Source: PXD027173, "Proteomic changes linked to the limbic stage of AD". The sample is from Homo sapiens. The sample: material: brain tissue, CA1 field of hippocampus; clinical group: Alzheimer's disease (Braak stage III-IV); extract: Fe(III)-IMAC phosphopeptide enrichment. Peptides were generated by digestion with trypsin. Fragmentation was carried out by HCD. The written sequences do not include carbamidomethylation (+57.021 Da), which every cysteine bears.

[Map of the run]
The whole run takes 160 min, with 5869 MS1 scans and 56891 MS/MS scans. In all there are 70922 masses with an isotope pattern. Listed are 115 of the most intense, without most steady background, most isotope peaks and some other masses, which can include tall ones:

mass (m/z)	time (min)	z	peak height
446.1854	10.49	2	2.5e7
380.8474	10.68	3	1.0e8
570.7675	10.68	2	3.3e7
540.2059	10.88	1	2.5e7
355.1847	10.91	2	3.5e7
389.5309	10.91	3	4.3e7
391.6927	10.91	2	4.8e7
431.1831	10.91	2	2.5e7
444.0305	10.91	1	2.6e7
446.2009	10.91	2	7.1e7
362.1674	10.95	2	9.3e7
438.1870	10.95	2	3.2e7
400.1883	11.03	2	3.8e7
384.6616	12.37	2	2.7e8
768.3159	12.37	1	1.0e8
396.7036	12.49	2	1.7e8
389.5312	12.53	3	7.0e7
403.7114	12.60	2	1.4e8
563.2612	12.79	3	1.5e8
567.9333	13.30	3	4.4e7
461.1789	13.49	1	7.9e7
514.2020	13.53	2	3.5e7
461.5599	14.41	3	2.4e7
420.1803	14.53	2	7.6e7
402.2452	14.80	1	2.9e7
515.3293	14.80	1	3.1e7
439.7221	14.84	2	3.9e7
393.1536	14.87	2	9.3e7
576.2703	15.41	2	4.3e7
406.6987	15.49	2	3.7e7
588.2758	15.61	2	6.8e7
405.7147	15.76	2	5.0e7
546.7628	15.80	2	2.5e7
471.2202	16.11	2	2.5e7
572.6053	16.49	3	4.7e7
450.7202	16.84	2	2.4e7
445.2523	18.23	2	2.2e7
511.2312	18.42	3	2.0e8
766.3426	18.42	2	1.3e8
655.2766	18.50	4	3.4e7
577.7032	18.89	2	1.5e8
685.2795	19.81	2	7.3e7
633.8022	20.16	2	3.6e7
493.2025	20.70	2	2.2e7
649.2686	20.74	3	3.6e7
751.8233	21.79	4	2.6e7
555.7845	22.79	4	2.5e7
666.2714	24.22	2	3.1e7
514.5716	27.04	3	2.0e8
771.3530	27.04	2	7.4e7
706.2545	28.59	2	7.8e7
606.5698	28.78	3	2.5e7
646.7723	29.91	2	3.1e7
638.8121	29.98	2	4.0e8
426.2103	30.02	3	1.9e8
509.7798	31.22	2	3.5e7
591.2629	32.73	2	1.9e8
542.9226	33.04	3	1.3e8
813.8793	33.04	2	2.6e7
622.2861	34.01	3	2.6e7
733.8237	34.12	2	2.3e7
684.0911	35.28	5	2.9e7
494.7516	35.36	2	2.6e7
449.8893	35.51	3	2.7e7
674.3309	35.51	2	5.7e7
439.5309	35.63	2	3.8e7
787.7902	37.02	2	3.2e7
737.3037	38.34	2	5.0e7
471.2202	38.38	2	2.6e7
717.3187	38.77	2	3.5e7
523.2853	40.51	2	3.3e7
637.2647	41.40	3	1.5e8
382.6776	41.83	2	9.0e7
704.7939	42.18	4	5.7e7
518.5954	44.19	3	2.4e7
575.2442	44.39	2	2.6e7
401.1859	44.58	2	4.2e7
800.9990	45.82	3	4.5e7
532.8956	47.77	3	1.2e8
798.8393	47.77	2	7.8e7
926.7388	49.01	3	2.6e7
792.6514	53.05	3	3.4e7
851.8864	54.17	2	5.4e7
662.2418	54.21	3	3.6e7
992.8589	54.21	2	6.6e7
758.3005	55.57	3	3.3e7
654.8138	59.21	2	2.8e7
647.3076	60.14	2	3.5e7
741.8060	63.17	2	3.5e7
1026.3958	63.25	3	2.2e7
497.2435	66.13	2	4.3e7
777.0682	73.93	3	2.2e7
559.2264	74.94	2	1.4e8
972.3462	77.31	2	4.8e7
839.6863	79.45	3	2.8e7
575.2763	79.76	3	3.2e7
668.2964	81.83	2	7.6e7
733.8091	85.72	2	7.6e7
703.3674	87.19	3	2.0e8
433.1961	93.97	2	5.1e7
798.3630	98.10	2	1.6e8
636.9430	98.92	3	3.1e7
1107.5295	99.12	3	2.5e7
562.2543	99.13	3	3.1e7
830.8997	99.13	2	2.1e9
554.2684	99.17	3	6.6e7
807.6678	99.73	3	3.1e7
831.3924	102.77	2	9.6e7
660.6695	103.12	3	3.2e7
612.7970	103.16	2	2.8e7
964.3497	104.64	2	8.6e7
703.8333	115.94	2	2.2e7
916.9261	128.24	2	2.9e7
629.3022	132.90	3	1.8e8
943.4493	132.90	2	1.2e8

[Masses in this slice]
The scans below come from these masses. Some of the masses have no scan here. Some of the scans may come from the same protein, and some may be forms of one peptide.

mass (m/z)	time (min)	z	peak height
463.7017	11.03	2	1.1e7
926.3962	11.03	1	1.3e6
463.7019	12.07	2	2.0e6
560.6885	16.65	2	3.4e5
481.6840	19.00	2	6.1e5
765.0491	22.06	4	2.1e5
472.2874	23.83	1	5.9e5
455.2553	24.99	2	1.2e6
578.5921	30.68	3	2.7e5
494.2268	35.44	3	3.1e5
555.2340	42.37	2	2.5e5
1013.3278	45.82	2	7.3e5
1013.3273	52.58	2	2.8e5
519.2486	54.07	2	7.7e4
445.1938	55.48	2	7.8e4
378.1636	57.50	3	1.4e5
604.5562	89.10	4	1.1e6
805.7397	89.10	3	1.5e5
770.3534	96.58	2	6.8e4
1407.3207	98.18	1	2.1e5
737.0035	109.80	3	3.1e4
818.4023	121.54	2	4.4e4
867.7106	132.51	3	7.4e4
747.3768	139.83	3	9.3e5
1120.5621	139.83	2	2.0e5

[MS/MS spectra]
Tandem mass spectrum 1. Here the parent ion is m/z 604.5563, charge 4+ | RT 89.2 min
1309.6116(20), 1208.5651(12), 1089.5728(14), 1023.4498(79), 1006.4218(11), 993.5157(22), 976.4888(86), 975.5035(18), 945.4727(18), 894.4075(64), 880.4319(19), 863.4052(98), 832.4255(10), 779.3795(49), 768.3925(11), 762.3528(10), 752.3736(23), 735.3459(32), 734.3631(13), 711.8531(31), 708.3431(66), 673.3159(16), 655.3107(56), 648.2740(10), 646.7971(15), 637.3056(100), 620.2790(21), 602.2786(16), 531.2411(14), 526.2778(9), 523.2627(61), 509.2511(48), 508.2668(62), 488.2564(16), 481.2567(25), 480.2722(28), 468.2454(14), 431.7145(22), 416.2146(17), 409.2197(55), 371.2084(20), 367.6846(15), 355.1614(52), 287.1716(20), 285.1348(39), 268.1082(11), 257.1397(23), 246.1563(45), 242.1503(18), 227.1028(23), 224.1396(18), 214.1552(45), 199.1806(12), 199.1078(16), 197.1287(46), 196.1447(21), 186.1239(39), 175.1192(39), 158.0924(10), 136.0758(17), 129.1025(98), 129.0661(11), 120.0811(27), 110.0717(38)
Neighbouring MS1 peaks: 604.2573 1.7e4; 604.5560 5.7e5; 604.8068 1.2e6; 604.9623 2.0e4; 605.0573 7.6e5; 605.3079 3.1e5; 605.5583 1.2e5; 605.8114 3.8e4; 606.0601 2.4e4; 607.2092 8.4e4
Peak labels:
637.3056 y5
863.4052 b7-NH3
976.4888 b8-NH3
1023.4498 y9
708.3431 y6
894.4075 y8
508.2668 b4-H2O
523.2627 y4
655.3107 y12^2+
409.2197 y3
355.1614 internal-PEQ
779.3795 y7
509.2511 b4-NH3
214.1552 a2
246.1563 y2
175.1192 y1
186.1239 internal-GK
285.1348 internal-FH
110.0717 imm H
735.3459 b6-NH3
711.8531 y13^2+
120.0811 imm F
227.1028 internal-PE
752.3736 b6
257.1397 internal-FH-CO
431.7145 b7-H2O^2+
993.5157 b8
620.2790 y5-NH3
371.2084 b3-H2O
287.1716 internal-TGK
1309.6116 y12
880.4319 b7
242.1503 b2
945.4727 y17^2+
975.5035 b8-H2O
224.1396 b2-H2O
136.0758 imm Y
416.2146 internal-TGKE
488.2564 b8-H2O^2+
199.1078 internal-PE-CO
646.7971 y12-NH3^2+
367.6846 b6-H2O^2+
1089.5728 b9-NH3
468.2454 internal-PEQL
734.3631 b6-H2O
1208.5651 y11
768.3925 y14^2+
1006.4218 y9-NH3
832.4255 y15^2+
762.3528 y7-NH3
158.0924 y1-NH3
526.2778 b4
Best match: QLFHPEQLITGKEDAANNYAR 0.99

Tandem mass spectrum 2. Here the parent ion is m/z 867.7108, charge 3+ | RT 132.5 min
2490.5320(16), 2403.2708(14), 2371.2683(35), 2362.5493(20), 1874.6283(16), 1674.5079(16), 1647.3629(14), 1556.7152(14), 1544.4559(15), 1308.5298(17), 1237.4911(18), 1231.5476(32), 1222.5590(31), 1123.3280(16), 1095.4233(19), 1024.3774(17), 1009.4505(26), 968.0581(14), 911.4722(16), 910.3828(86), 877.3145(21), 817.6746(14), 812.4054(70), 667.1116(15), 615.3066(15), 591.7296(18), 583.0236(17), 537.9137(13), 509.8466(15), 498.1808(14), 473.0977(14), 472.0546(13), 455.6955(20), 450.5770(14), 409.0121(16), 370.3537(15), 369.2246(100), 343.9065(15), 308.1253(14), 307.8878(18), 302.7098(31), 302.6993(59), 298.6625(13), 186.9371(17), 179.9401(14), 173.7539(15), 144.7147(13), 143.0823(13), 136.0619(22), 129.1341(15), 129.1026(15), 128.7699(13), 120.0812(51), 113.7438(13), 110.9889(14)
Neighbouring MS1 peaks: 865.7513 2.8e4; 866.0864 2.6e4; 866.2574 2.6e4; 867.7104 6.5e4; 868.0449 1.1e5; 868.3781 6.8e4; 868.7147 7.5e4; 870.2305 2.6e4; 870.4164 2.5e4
Peak labels:
369.2246 y3
910.3828 y8
812.4054 y8-H3PO4
120.0812 imm F
1222.5590 y12
1009.4505 y9
877.3145 b8
455.6955 y8^2+
1095.4233 b10
1237.4911 b12
1024.3774 b9
1308.5298 b13
911.4722 y9-H3PO4
143.0823 internal-AA
Best match: SHSFDMGDFAAAAAGGVVPGGYS[+79.9663]PPR 0.90

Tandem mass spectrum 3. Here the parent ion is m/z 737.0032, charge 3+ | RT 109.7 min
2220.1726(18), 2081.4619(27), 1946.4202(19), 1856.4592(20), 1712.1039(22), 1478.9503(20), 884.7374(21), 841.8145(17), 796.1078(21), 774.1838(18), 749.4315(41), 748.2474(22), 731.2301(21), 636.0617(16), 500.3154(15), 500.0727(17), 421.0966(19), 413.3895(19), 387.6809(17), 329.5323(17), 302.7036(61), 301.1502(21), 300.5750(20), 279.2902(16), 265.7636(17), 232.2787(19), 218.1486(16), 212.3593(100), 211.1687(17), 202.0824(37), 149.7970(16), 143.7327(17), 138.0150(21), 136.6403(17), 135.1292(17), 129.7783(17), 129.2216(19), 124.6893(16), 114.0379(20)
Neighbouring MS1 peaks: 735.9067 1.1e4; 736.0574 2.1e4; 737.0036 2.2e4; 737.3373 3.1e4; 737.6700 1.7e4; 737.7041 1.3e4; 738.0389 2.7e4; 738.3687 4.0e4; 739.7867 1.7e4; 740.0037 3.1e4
Peak labels:
749.4315 y7
202.0824 b2
301.1502 b3
Best match: SNVASSAACSSAS[+79.9663]SLGLGLAYR 0.20; SNVASSAACSSASS[+79.9663]LGLGLAYR 0.15; SNVASSAACSS[+79.9663]ASSLGLGLAYR 0.05; SNVASS[+79.9663]AACSSASSLGLGLAYR 0.05
The site of the modification is ambiguous.

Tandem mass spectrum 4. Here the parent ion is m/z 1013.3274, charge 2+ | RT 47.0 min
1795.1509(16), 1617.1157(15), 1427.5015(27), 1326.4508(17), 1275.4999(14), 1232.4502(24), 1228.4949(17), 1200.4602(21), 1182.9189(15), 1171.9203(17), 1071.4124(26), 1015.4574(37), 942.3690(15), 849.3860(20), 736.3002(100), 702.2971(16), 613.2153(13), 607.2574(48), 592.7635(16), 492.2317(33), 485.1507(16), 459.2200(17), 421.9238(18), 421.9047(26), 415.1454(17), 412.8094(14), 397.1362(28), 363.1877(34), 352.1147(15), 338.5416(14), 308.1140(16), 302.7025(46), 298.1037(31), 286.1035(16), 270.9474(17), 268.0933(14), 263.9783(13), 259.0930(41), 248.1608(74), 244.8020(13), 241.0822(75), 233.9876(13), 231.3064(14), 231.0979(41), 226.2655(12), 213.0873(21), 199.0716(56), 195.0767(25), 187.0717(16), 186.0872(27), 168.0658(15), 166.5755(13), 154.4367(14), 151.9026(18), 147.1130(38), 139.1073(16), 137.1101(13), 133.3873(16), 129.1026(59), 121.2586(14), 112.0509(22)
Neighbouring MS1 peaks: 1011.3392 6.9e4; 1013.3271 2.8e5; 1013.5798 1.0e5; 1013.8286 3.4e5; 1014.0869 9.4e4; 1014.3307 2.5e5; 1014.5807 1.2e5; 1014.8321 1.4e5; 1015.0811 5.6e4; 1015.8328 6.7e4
Peak labels:
736.3002 y6
248.1608 y2
129.1026 y1-H2O
199.0716 b2-H3PO4
607.2574 y5
147.1130 y1
363.1877 y3
492.2317 y4
849.3860 y7
415.1454 b4-H3PO4
286.1035 b3-H3PO4
Best match: ES[+79.9663]SES[+79.9663]TNT[+79.9663]TIEDEDTK 0.20; ESS[+79.9663]ES[+79.9663]TNT[+79.9663]TIEDEDTK 0.10; ES[+79.9663]SES[+79.9663]T[+79.9663]NTTIEDEDTK 0.10; ES[+79.9663]SEST[+79.9663]NT[+79.9663]TIEDEDTK 0.10
The site of the modification is ambiguous.

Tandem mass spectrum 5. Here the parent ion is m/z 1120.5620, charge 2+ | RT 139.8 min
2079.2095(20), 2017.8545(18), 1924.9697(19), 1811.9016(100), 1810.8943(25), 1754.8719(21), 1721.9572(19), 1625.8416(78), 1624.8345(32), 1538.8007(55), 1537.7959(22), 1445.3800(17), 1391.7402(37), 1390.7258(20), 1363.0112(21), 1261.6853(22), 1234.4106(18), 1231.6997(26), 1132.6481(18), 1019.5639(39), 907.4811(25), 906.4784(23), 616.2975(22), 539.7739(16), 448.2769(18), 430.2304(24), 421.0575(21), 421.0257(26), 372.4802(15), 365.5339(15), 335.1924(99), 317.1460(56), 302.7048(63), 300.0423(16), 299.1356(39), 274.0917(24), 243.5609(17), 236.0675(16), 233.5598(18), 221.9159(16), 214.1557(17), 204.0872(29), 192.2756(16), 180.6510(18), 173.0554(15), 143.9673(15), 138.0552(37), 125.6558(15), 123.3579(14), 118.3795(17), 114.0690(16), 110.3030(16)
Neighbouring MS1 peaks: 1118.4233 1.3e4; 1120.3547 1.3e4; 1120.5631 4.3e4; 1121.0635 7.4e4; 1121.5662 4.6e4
Peak labels:
335.1924 y3
317.1460 b3
1019.5639 y9
299.1356 b3-H2O
1624.8345 y14
907.4811 y8 M+1
1810.8943 y16
430.2304 b4
906.4784 y8
616.2975 b6
1537.7959 y13
1261.6853 y11
1390.7258 y12
1132.6481 y10
448.2769 y4
Best match: TSQIGESFEEILEETVISTK 0.99

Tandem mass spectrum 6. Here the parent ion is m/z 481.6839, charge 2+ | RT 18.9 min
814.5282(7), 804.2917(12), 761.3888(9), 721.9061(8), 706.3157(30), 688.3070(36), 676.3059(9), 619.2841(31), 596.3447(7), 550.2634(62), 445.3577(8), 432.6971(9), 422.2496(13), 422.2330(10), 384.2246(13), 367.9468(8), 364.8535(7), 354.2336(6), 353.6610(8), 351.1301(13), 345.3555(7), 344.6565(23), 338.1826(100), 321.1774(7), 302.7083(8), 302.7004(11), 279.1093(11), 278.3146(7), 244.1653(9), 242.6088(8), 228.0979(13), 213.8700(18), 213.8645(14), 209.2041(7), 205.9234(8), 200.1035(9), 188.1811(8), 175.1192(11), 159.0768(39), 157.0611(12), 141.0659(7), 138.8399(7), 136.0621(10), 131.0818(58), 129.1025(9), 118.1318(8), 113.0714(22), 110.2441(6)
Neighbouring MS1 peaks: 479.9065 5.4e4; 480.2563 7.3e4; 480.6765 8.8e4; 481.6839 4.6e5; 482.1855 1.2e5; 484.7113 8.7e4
Peak labels:
338.1826 y2
550.2634 y4
131.0818 a2
159.0768 b2
619.2841 y5-H3PO4
706.3157 y6-H3PO4
228.0979 b3-H2O
804.2917 y6
175.1192 y1
432.6971 p-H3PO4^2+
353.6610 y6-H3PO4^2+
141.0659 b2-H2O
Best match: GTSS[+79.9663]PDYR 0.95

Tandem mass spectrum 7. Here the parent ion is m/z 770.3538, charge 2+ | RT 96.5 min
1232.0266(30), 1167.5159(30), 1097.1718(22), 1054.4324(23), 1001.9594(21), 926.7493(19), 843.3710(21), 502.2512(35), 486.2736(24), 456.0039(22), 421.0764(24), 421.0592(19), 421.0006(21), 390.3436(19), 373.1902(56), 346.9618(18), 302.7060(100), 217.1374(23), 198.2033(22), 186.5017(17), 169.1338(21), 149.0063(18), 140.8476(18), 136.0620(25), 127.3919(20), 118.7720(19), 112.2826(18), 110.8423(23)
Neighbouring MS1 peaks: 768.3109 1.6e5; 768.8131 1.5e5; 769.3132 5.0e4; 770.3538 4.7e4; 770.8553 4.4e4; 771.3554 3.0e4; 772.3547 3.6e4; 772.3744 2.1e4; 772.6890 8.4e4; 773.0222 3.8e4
Peak labels:
373.1902 b3
502.2512 y4
1167.5159 y9
486.2736 b4
217.1374 a2
1054.4324 y8
843.3710 y7-H3PO4
Best match: IMQLLEET[+79.9663]PEEK 0.85

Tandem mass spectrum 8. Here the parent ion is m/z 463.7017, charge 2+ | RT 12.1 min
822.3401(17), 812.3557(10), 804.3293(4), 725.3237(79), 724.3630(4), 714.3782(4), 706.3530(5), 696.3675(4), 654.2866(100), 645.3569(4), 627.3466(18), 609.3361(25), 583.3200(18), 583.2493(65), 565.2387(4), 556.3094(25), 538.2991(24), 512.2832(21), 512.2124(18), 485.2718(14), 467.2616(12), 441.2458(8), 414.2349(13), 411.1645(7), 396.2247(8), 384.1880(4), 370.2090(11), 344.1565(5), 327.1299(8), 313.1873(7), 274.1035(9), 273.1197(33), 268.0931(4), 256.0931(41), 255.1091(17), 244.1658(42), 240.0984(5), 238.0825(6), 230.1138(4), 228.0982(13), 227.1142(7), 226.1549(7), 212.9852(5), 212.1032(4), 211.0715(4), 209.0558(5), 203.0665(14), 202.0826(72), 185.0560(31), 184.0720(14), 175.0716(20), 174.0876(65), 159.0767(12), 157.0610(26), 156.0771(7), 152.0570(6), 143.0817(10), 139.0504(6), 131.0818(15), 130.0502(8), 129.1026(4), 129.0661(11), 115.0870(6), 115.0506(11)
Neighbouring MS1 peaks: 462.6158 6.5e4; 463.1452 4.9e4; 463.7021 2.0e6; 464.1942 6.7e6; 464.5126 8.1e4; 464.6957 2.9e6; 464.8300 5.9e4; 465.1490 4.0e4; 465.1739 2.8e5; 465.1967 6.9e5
Peak labels:
654.2866 y6
725.3237 y7
202.0826 b2
174.0876 a2
583.2493 y5
244.1658 y2
256.0931 b3-NH3
273.1197 b3
185.0560 b2-NH3
556.3094 y6-H3PO4
512.2124 y4
627.3466 y7-H3PO4
255.1091 b3-H2O
131.0818 internal-SA-CO
184.0720 b2-H2O
485.2718 y5-H3PO4
414.2349 y4-H3PO4
159.0767 internal-SA
143.0817 internal-AA
812.3557 y8
327.1299 b4-NH3
411.1645 y3
313.1873 y3-H3PO4
226.1549 y2-H2O
115.0870 internal-AA-CO
344.1565 b4
129.1026 y1-H2O
230.1138 internal-SAA
212.1032 internal-SAA-H2O
565.2387 y5-H2O
714.3782 y8-H3PO4
Best match: NSAAATS[+79.9663]PK 0.99

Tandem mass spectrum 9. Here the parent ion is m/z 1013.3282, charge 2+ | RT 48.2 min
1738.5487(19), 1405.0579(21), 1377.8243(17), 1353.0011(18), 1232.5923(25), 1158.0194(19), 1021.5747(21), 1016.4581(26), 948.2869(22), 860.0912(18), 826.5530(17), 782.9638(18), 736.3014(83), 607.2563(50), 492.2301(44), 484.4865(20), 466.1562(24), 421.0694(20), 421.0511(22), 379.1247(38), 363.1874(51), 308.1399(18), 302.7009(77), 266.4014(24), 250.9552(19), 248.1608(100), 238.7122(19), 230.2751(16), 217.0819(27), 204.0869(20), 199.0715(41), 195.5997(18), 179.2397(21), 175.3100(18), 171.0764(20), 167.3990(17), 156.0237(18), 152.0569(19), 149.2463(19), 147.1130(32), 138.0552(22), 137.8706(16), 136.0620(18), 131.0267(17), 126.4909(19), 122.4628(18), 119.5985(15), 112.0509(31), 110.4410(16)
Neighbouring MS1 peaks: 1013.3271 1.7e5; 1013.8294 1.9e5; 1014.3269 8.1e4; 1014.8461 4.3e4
Peak labels:
248.1608 y2
736.3014 y6
363.1874 y3
607.2563 y5
492.2301 y4
199.0715 b2-H2O
147.1130 y1
217.0819 b2
Best match: ESS[+79.9663]ES[+79.9663]TNT[+79.9663]TIEDEDTK 0.15; ESSES[+79.9663]T[+79.9663]NT[+79.9663]TIEDEDTK 0.10; ESS[+79.9663]ES[+79.9663]TNTT[+79.9663]IEDEDTK 0.10; ESSES[+79.9663]T[+79.9663]NTT[+79.9663]IEDEDTK 0.10
The site of the modification is ambiguous.

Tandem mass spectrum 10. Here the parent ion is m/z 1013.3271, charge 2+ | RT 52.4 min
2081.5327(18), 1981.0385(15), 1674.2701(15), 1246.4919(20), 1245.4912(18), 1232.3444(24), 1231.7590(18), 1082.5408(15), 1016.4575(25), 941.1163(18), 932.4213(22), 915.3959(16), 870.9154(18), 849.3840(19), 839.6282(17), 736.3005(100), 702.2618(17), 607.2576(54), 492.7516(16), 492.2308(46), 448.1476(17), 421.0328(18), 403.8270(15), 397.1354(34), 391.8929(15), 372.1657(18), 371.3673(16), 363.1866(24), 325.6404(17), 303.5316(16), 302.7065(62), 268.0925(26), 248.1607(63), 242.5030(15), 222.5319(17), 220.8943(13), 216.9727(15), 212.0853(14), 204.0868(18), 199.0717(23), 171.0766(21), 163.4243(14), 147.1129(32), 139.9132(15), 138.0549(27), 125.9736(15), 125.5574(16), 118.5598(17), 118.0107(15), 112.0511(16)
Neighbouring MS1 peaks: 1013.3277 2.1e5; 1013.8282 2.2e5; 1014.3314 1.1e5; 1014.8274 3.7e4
Peak labels:
736.3005 y6
248.1607 y2
607.2576 y5
492.2308 y4
147.1129 y1
363.1866 y3
199.0717 b2-H3PO4
932.4213 y8-H3PO4
1246.4919 y10 M+1
849.3840 y7
1245.4912 y10
Best match: ES[+79.9663]S[+79.9663]ESTNTT[+79.9663]IEDEDTK 0.30; ES[+79.9663]SES[+79.9663]TNTT[+79.9663]IEDEDTK 0.20; ESS[+79.9663]ES[+79.9663]TNTT[+79.9663]IEDEDTK 0.10; ES[+79.9663]S[+79.9663]ESTNT[+79.9663]TIEDEDTK 0.05
The site of the modification is ambiguous.

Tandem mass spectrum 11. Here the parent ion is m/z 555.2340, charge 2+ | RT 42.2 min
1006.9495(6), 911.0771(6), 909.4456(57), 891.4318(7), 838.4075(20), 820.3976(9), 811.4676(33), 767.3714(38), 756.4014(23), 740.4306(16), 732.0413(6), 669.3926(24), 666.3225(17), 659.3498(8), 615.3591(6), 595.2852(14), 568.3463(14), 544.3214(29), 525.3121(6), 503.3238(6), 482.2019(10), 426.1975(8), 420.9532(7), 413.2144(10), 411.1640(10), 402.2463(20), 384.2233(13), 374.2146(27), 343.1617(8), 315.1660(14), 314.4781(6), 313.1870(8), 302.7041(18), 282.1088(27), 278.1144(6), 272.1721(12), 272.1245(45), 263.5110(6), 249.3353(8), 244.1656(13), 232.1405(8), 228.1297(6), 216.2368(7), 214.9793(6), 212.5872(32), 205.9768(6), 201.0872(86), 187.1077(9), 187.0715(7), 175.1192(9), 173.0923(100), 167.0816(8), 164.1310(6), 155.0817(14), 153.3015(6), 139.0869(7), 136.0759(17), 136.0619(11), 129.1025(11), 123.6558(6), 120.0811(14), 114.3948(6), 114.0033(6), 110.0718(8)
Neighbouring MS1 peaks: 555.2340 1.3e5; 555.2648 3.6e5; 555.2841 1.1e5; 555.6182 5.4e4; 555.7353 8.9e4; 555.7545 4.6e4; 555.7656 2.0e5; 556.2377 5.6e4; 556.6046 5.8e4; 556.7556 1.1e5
Peak labels:
544.3214 y6
374.2146 y4
756.4014 y8
413.2144 y9-H3PO4^2+
175.1192 y1
232.1405 y2
659.3498 y7
187.0715 b2
Best match: ADS[+79.9663]PDGLAAGR 0.90

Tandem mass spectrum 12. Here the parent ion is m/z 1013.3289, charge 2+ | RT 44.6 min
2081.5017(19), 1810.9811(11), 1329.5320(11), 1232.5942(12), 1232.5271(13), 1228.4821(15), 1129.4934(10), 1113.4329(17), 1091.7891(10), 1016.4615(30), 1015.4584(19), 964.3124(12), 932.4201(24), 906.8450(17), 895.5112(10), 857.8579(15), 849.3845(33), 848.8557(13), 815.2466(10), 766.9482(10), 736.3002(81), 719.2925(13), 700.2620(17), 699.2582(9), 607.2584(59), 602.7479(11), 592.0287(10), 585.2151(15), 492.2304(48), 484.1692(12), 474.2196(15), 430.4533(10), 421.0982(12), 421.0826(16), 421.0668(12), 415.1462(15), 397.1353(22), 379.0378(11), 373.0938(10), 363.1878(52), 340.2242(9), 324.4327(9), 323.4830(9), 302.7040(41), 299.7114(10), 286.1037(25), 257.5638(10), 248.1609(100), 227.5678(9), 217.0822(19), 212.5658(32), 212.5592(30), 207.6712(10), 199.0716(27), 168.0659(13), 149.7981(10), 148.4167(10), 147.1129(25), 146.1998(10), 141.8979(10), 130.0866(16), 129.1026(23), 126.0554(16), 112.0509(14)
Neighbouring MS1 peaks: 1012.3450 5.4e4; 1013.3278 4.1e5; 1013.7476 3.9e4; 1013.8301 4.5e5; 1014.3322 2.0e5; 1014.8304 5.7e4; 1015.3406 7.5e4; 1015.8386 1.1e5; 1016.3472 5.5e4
Peak labels:
248.1609 y2
736.3002 y6
607.2584 y5
363.1878 y3
492.2304 y4
849.3845 y7
199.0716 b2-H2O
147.1129 y1
286.1037 b3-H2O
932.4201 y8-H3PO4
129.1026 y1-H2O
217.0822 b2
1113.4329 y9-H3PO4
130.0866 y1-NH3
415.1462 b4-H2O
474.2196 y4-H2O
815.2466 b7
Best match: ESSES[+79.9663]TNT[+79.9663]T[+79.9663]IEDEDTK 0.40; ESS[+79.9663]ESTNT[+79.9663]T[+79.9663]IEDEDTK 0.25; ESSEST[+79.9663]NT[+79.9663]T[+79.9663]IEDEDTK 0.15
The site of the modification is ambiguous.

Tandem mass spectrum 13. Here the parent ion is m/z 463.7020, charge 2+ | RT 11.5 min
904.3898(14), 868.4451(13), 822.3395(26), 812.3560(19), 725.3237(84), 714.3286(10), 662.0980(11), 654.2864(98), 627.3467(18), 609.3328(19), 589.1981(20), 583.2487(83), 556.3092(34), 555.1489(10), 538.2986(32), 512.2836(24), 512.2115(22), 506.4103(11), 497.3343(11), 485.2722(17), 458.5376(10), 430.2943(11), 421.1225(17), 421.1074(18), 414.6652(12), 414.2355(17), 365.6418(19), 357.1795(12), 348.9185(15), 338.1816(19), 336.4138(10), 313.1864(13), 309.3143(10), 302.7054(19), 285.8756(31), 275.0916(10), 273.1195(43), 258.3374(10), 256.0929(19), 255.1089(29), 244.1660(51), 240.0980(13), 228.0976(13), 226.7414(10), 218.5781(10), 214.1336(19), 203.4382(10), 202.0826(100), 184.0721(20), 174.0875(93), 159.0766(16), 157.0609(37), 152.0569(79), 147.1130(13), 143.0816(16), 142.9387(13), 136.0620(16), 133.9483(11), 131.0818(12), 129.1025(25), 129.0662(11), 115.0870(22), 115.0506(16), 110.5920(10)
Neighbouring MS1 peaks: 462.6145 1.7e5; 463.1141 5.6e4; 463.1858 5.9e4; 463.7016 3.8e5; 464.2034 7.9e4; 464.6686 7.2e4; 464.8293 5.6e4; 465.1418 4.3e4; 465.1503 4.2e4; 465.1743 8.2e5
The same precursor as scan 8. Recurring here: scan 8's b2, b3, y2, y4, y5, y6, y7 and y8.
Peak labels:
202.0826 b2
654.2864 y6
174.0875 a2
725.3237 y7
583.2487 y5
244.1660 y2
273.1195 b3
556.3092 y6-H3PO4
255.1089 b3-H2O
129.1025 y1-H2O
115.0870 internal-AA-CO
512.2115 y4
184.0721 b2-H2O
812.3560 y8
256.0929 b3-NH3
627.3467 y7-H3PO4
485.2722 y5-H3PO4
414.2355 y4-H3PO4
143.0816 internal-AA
159.0766 internal-SA
313.1864 y3-H3PO4
147.1130 y1
131.0818 internal-SA-CO
Best match: NSAAATS[+79.9663]PK 0.98

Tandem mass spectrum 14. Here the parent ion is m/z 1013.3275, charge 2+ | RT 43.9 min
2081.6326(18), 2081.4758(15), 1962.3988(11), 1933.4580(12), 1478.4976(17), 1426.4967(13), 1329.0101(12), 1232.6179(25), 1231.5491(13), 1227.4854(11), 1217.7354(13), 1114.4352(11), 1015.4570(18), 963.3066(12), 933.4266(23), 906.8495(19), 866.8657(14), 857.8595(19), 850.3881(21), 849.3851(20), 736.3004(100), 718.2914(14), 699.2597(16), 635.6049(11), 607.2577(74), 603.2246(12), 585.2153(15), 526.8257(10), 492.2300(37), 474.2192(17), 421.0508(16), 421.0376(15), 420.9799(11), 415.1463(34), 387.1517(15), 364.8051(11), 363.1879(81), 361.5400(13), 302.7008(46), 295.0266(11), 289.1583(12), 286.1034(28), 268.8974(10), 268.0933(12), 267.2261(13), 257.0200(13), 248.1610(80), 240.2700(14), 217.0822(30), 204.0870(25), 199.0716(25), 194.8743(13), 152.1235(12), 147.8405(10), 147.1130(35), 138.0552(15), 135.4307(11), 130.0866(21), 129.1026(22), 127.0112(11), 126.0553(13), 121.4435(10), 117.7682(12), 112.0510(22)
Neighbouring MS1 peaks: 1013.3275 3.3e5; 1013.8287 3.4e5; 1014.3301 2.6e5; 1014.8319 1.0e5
Peak labels:
736.3004 y6
363.1879 y3
248.1610 y2
607.2577 y5
492.2300 y4
147.1130 y1
415.1463 b4-H3PO4
217.0822 b2
286.1034 b3-H3PO4
199.0716 b2-H2O
129.1026 y1-H2O
850.3881 y7 M+1
130.0866 y1-NH3
849.3851 y7
474.2192 y4-H2O
718.2914 y6-H2O
1426.4967 y11
603.2246 b6-H3PO4
1227.4854 y10-H3PO4
Best match: ESS[+79.9663]ESTNT[+79.9663]T[+79.9663]IEDEDTK 0.45; ESSES[+79.9663]TNT[+79.9663]T[+79.9663]IEDEDTK 0.35
The site of the modification is ambiguous.

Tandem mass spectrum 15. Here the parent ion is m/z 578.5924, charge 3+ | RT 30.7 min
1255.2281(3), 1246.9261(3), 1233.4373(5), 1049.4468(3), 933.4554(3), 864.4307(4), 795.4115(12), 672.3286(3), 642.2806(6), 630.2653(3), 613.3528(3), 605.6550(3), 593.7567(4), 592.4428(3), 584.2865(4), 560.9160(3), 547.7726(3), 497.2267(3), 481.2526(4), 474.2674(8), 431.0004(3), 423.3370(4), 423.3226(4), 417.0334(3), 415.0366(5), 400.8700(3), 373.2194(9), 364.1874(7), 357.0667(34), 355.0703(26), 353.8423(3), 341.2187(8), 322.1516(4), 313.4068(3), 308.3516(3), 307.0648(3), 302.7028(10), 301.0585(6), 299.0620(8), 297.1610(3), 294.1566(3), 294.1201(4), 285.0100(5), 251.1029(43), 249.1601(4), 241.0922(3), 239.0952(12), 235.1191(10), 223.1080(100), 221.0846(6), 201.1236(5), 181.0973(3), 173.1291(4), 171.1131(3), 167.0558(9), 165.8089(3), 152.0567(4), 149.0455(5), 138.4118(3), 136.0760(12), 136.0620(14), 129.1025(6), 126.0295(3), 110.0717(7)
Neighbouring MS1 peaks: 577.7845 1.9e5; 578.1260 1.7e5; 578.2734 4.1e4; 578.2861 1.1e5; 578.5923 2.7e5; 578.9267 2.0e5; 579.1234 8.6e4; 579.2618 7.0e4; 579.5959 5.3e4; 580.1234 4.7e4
Peak labels:
223.1080 a2
251.1029 b2
795.4115 y7
136.0760 imm Y
235.1191 internal-PH
373.2194 y3
474.2674 y4
110.0717 imm H
364.1874 b3
642.2806 y11^2+
201.1236 internal-IS
864.4307 y8-H3PO4
322.1516 internal-SPH
593.7567 y10^2+
173.1291 internal-IS-CO
297.1610 y5-H2O^2+
1049.4468 y9
Best match: SYISPHSS[+79.9663]PSHTPTR 0.90; SYISPHS[+79.9663]SPSHTPTR 0.05
The site of the modification is ambiguous.

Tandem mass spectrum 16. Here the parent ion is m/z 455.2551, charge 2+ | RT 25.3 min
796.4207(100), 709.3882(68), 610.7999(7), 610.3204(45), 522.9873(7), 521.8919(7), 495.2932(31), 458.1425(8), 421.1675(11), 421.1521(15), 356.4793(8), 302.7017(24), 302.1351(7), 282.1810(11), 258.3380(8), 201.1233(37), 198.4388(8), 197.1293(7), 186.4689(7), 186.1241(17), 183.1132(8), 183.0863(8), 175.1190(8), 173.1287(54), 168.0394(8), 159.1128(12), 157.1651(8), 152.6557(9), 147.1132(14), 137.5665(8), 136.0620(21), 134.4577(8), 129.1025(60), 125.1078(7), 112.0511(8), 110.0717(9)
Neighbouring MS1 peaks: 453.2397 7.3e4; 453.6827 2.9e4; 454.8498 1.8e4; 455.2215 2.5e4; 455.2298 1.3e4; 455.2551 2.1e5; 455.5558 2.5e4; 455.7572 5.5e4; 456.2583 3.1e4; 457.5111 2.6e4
Peak labels:
796.4207 y7
709.3882 y6
129.1025 y1-H2O
173.1287 a2
610.3204 y5
201.1233 b2
495.2932 y4
186.1241 internal-GK
147.1132 y1
282.1810 b3-H2O
183.1132 b2-H2O
302.1351 internal-SVD
Best match: LSVDYGKK 0.95

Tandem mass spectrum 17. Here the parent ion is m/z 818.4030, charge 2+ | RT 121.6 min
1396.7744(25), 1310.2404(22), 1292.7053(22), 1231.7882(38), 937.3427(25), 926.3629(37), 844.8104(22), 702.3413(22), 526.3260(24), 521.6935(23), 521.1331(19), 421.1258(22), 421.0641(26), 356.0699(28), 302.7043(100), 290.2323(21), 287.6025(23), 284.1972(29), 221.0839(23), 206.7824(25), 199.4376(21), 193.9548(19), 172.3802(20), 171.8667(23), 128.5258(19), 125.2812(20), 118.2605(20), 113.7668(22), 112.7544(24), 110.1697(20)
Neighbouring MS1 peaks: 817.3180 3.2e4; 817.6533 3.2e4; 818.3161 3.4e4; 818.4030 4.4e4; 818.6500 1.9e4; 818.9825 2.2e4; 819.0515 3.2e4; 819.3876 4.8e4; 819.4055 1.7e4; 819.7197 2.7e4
Peak labels:
926.3629 y8
284.1972 b3
526.3260 b5
702.3413 y6
Best match: AVLLEALGS[+79.9663]PSEDVR 0.90

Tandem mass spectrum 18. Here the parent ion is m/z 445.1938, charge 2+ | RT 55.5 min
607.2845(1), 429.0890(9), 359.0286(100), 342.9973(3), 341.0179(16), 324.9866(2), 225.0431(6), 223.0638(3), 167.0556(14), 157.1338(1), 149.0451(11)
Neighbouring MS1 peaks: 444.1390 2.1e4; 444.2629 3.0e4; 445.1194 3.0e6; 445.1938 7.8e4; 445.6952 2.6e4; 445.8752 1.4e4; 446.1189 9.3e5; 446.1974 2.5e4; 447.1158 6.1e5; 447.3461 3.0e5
Peak labels:
157.1338 a2
607.2845 y5-H3PO4
Best match: ALT[+79.9663]DSFR 0.50; ALTDS[+79.9663]FR 0.10
The site of the modification is ambiguous.

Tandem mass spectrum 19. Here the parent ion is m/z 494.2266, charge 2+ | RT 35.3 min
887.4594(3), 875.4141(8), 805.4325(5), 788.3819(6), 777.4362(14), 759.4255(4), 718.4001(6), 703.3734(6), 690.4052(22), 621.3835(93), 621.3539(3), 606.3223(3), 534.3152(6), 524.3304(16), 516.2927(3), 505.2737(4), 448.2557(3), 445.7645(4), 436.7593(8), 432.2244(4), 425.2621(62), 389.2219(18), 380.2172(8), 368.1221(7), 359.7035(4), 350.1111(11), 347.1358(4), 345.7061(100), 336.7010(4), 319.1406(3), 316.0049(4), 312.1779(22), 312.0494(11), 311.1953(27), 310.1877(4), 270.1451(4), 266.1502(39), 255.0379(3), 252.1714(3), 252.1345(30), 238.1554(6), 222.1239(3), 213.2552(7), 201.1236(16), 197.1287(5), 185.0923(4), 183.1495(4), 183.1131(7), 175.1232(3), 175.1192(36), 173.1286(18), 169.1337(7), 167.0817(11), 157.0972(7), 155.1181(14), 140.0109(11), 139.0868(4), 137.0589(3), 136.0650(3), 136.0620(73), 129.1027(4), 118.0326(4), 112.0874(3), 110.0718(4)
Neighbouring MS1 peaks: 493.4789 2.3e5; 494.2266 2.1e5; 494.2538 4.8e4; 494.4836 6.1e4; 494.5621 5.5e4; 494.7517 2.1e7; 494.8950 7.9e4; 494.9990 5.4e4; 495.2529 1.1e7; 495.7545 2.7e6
Peak labels: none made
Best match: no reliable match

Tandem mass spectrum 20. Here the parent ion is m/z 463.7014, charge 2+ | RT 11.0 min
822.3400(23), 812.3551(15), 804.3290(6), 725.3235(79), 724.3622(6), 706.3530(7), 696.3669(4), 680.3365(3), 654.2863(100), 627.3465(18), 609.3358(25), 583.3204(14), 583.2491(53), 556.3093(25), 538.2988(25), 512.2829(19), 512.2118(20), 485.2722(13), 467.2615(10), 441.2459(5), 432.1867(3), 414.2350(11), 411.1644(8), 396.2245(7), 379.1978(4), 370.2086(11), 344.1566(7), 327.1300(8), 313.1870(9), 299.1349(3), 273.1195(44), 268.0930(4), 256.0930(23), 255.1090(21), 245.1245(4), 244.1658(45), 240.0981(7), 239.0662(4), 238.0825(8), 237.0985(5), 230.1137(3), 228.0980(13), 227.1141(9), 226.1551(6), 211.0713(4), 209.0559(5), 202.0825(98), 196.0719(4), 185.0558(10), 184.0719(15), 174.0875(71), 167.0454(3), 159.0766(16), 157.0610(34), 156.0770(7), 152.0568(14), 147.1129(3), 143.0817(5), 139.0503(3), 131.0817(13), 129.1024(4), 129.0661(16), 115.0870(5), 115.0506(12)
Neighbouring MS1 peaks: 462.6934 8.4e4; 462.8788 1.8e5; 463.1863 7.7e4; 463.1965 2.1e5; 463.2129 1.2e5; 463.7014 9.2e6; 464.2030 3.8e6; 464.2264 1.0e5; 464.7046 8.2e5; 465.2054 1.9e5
Same precursor as scan 8. Shared peaks include that scan's b4, y2, y3, y4, y5, y6, y7 and y8.
Peak labels:
654.2863 y6
202.0825 b2
725.3235 y7
174.0875 a2
583.2491 y5
244.1658 y2
273.1195 b3
556.3093 y6-H3PO4
256.0930 b3-NH3
255.1090 b3-H2O
512.2118 y4
627.3465 y7-H3PO4
159.0766 internal-SA
812.3551 y8
184.0719 b2-H2O
485.2722 y5-H3PO4
131.0817 internal-SA-CO
414.2350 y4-H3PO4
185.0558 b2-NH3
313.1870 y3-H3PO4
411.1644 y3
327.1300 b4-NH3
344.1566 b4
226.1551 y2-H2O
143.0817 internal-AA
115.0870 internal-AA-CO
245.1245 a3
129.1024 y1-H2O
230.1137 internal-SAA
147.1129 y1
Best match: NSAAATS[+79.9663]PK 0.99

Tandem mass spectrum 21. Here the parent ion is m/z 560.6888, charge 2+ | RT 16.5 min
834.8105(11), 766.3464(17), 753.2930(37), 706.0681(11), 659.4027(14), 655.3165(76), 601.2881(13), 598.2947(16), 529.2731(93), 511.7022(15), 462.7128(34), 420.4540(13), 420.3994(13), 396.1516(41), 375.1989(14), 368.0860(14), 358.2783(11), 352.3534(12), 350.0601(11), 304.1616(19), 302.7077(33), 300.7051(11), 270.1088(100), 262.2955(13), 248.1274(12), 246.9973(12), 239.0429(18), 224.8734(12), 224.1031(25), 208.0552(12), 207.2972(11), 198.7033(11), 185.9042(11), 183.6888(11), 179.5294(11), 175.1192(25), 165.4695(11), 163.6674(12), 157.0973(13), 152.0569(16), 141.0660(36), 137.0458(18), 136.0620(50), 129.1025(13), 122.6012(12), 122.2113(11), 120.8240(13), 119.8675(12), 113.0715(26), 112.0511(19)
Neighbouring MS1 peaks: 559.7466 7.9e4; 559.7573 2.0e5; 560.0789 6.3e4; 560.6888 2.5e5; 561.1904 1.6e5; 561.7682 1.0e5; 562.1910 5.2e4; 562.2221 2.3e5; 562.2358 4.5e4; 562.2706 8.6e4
Peak labels:
270.1088 b3-H3PO4
529.2731 y5
655.3165 y7-H3PO4
753.2930 y7
141.0660 b2-H3PO4
175.1192 y1
304.1616 y2
239.0429 b2
598.2947 y6-H3PO4
511.7022 p-H3PO4^2+
375.1989 y3
368.0860 b3
Best match: S[+79.9663]AEGS[+79.9663]PGAER 0.99

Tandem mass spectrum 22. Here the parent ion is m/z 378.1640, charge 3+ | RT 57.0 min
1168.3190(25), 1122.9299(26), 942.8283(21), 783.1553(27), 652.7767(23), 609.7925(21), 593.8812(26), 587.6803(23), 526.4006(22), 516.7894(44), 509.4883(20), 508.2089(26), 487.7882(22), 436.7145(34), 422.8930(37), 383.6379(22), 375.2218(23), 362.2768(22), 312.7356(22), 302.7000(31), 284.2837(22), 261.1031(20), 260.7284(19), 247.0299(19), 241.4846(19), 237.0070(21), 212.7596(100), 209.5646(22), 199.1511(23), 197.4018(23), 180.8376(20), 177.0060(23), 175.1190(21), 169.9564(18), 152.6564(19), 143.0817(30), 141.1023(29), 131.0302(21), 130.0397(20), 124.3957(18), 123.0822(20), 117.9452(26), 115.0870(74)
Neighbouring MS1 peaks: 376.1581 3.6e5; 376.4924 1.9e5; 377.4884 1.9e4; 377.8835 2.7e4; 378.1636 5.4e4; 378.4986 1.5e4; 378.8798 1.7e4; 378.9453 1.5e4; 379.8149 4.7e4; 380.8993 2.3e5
Peak labels: none made
Best match: no peptide assigned

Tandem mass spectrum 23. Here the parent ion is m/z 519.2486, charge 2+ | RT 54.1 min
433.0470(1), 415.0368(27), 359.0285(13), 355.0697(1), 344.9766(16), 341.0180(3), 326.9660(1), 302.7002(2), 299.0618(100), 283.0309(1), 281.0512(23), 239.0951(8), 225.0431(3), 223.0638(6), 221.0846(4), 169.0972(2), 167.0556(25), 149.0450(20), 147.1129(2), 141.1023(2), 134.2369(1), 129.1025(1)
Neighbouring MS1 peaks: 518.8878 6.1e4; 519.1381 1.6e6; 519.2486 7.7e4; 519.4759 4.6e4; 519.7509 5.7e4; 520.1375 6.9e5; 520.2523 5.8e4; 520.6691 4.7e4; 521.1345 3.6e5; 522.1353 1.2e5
Peak labels: none made
Best match: unassigned

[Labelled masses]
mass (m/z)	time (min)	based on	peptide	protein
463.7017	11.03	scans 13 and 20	NSAAATS[+79.9663]PK	CAMK2B
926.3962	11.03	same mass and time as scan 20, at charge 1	NSAAATS[+79.9663]PK	CAMK2B
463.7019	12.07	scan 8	NSAAATS[+79.9663]PK	CAMK2B
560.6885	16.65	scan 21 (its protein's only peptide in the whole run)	S[+79.9663]AEGS[+79.9663]PGAER	AKAP5 (rests on one peptide)
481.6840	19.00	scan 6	GTSS[+79.9663]PDYR	TBC1D9B
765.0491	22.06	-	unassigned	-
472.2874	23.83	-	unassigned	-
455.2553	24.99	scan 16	LSVDYGKK	TUBA1A (or a close relative)
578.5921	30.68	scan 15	SYISPHSS[+79.9663]PSHTPTR (site uncertain)	ATG2B
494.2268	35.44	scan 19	unassigned	-
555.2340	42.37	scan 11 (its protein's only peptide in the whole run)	ADS[+79.9663]PDGLAAGR	KANK3 (rests on one peptide)
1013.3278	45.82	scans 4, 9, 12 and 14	ESS[+79.9663]ESTNT[+79.9663]T[+79.9663]IEDEDTK (only a guess)	CAMK2A, if the peptide is right
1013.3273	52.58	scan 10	ES[+79.9663]S[+79.9663]ESTNTT[+79.9663]IEDEDTK (only a guess)	CAMK2A, if the peptide is right
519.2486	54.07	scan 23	unassigned	-
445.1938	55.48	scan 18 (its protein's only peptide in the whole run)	ALT[+79.9663]DSFR (only a guess)	SRI, if the peptide is right (rests on one peptide)
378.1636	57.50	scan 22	unassigned	-
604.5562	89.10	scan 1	QLFHPEQLITGKEDAANNYAR	TUBA1A (or a close relative)
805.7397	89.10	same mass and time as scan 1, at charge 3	QLFHPEQLITGKEDAANNYAR	TUBA1A (or a close relative)
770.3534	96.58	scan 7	IMQLLEET[+79.9663]PEEK	PAFAH1B2
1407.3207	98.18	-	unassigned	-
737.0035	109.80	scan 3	SNVASSAACSSAS[+79.9663]SLGLGLAYR (only a guess)	INA, if the peptide is right
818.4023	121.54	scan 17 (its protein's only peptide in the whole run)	AVLLEALGS[+79.9663]PSEDVR	CAND2 (rests on one peptide)
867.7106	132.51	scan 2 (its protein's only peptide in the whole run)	SHSFDMGDFAAAAAGGVVPGGYS[+79.9663]PPR	LRFN2 (rests on one peptide)
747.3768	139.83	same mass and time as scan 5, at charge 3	TSQIGESFEEILEETVISTK	INA
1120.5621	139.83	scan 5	TSQIGESFEEILEETVISTK	INA

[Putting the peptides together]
- Scans 1 and 16: 2 peptides of Tubulin alpha-1A chain (TUBA1A, Q71U36). These scans cover residues 85-105 and 157-164 of its 451 residues. Each could also come from a close relative.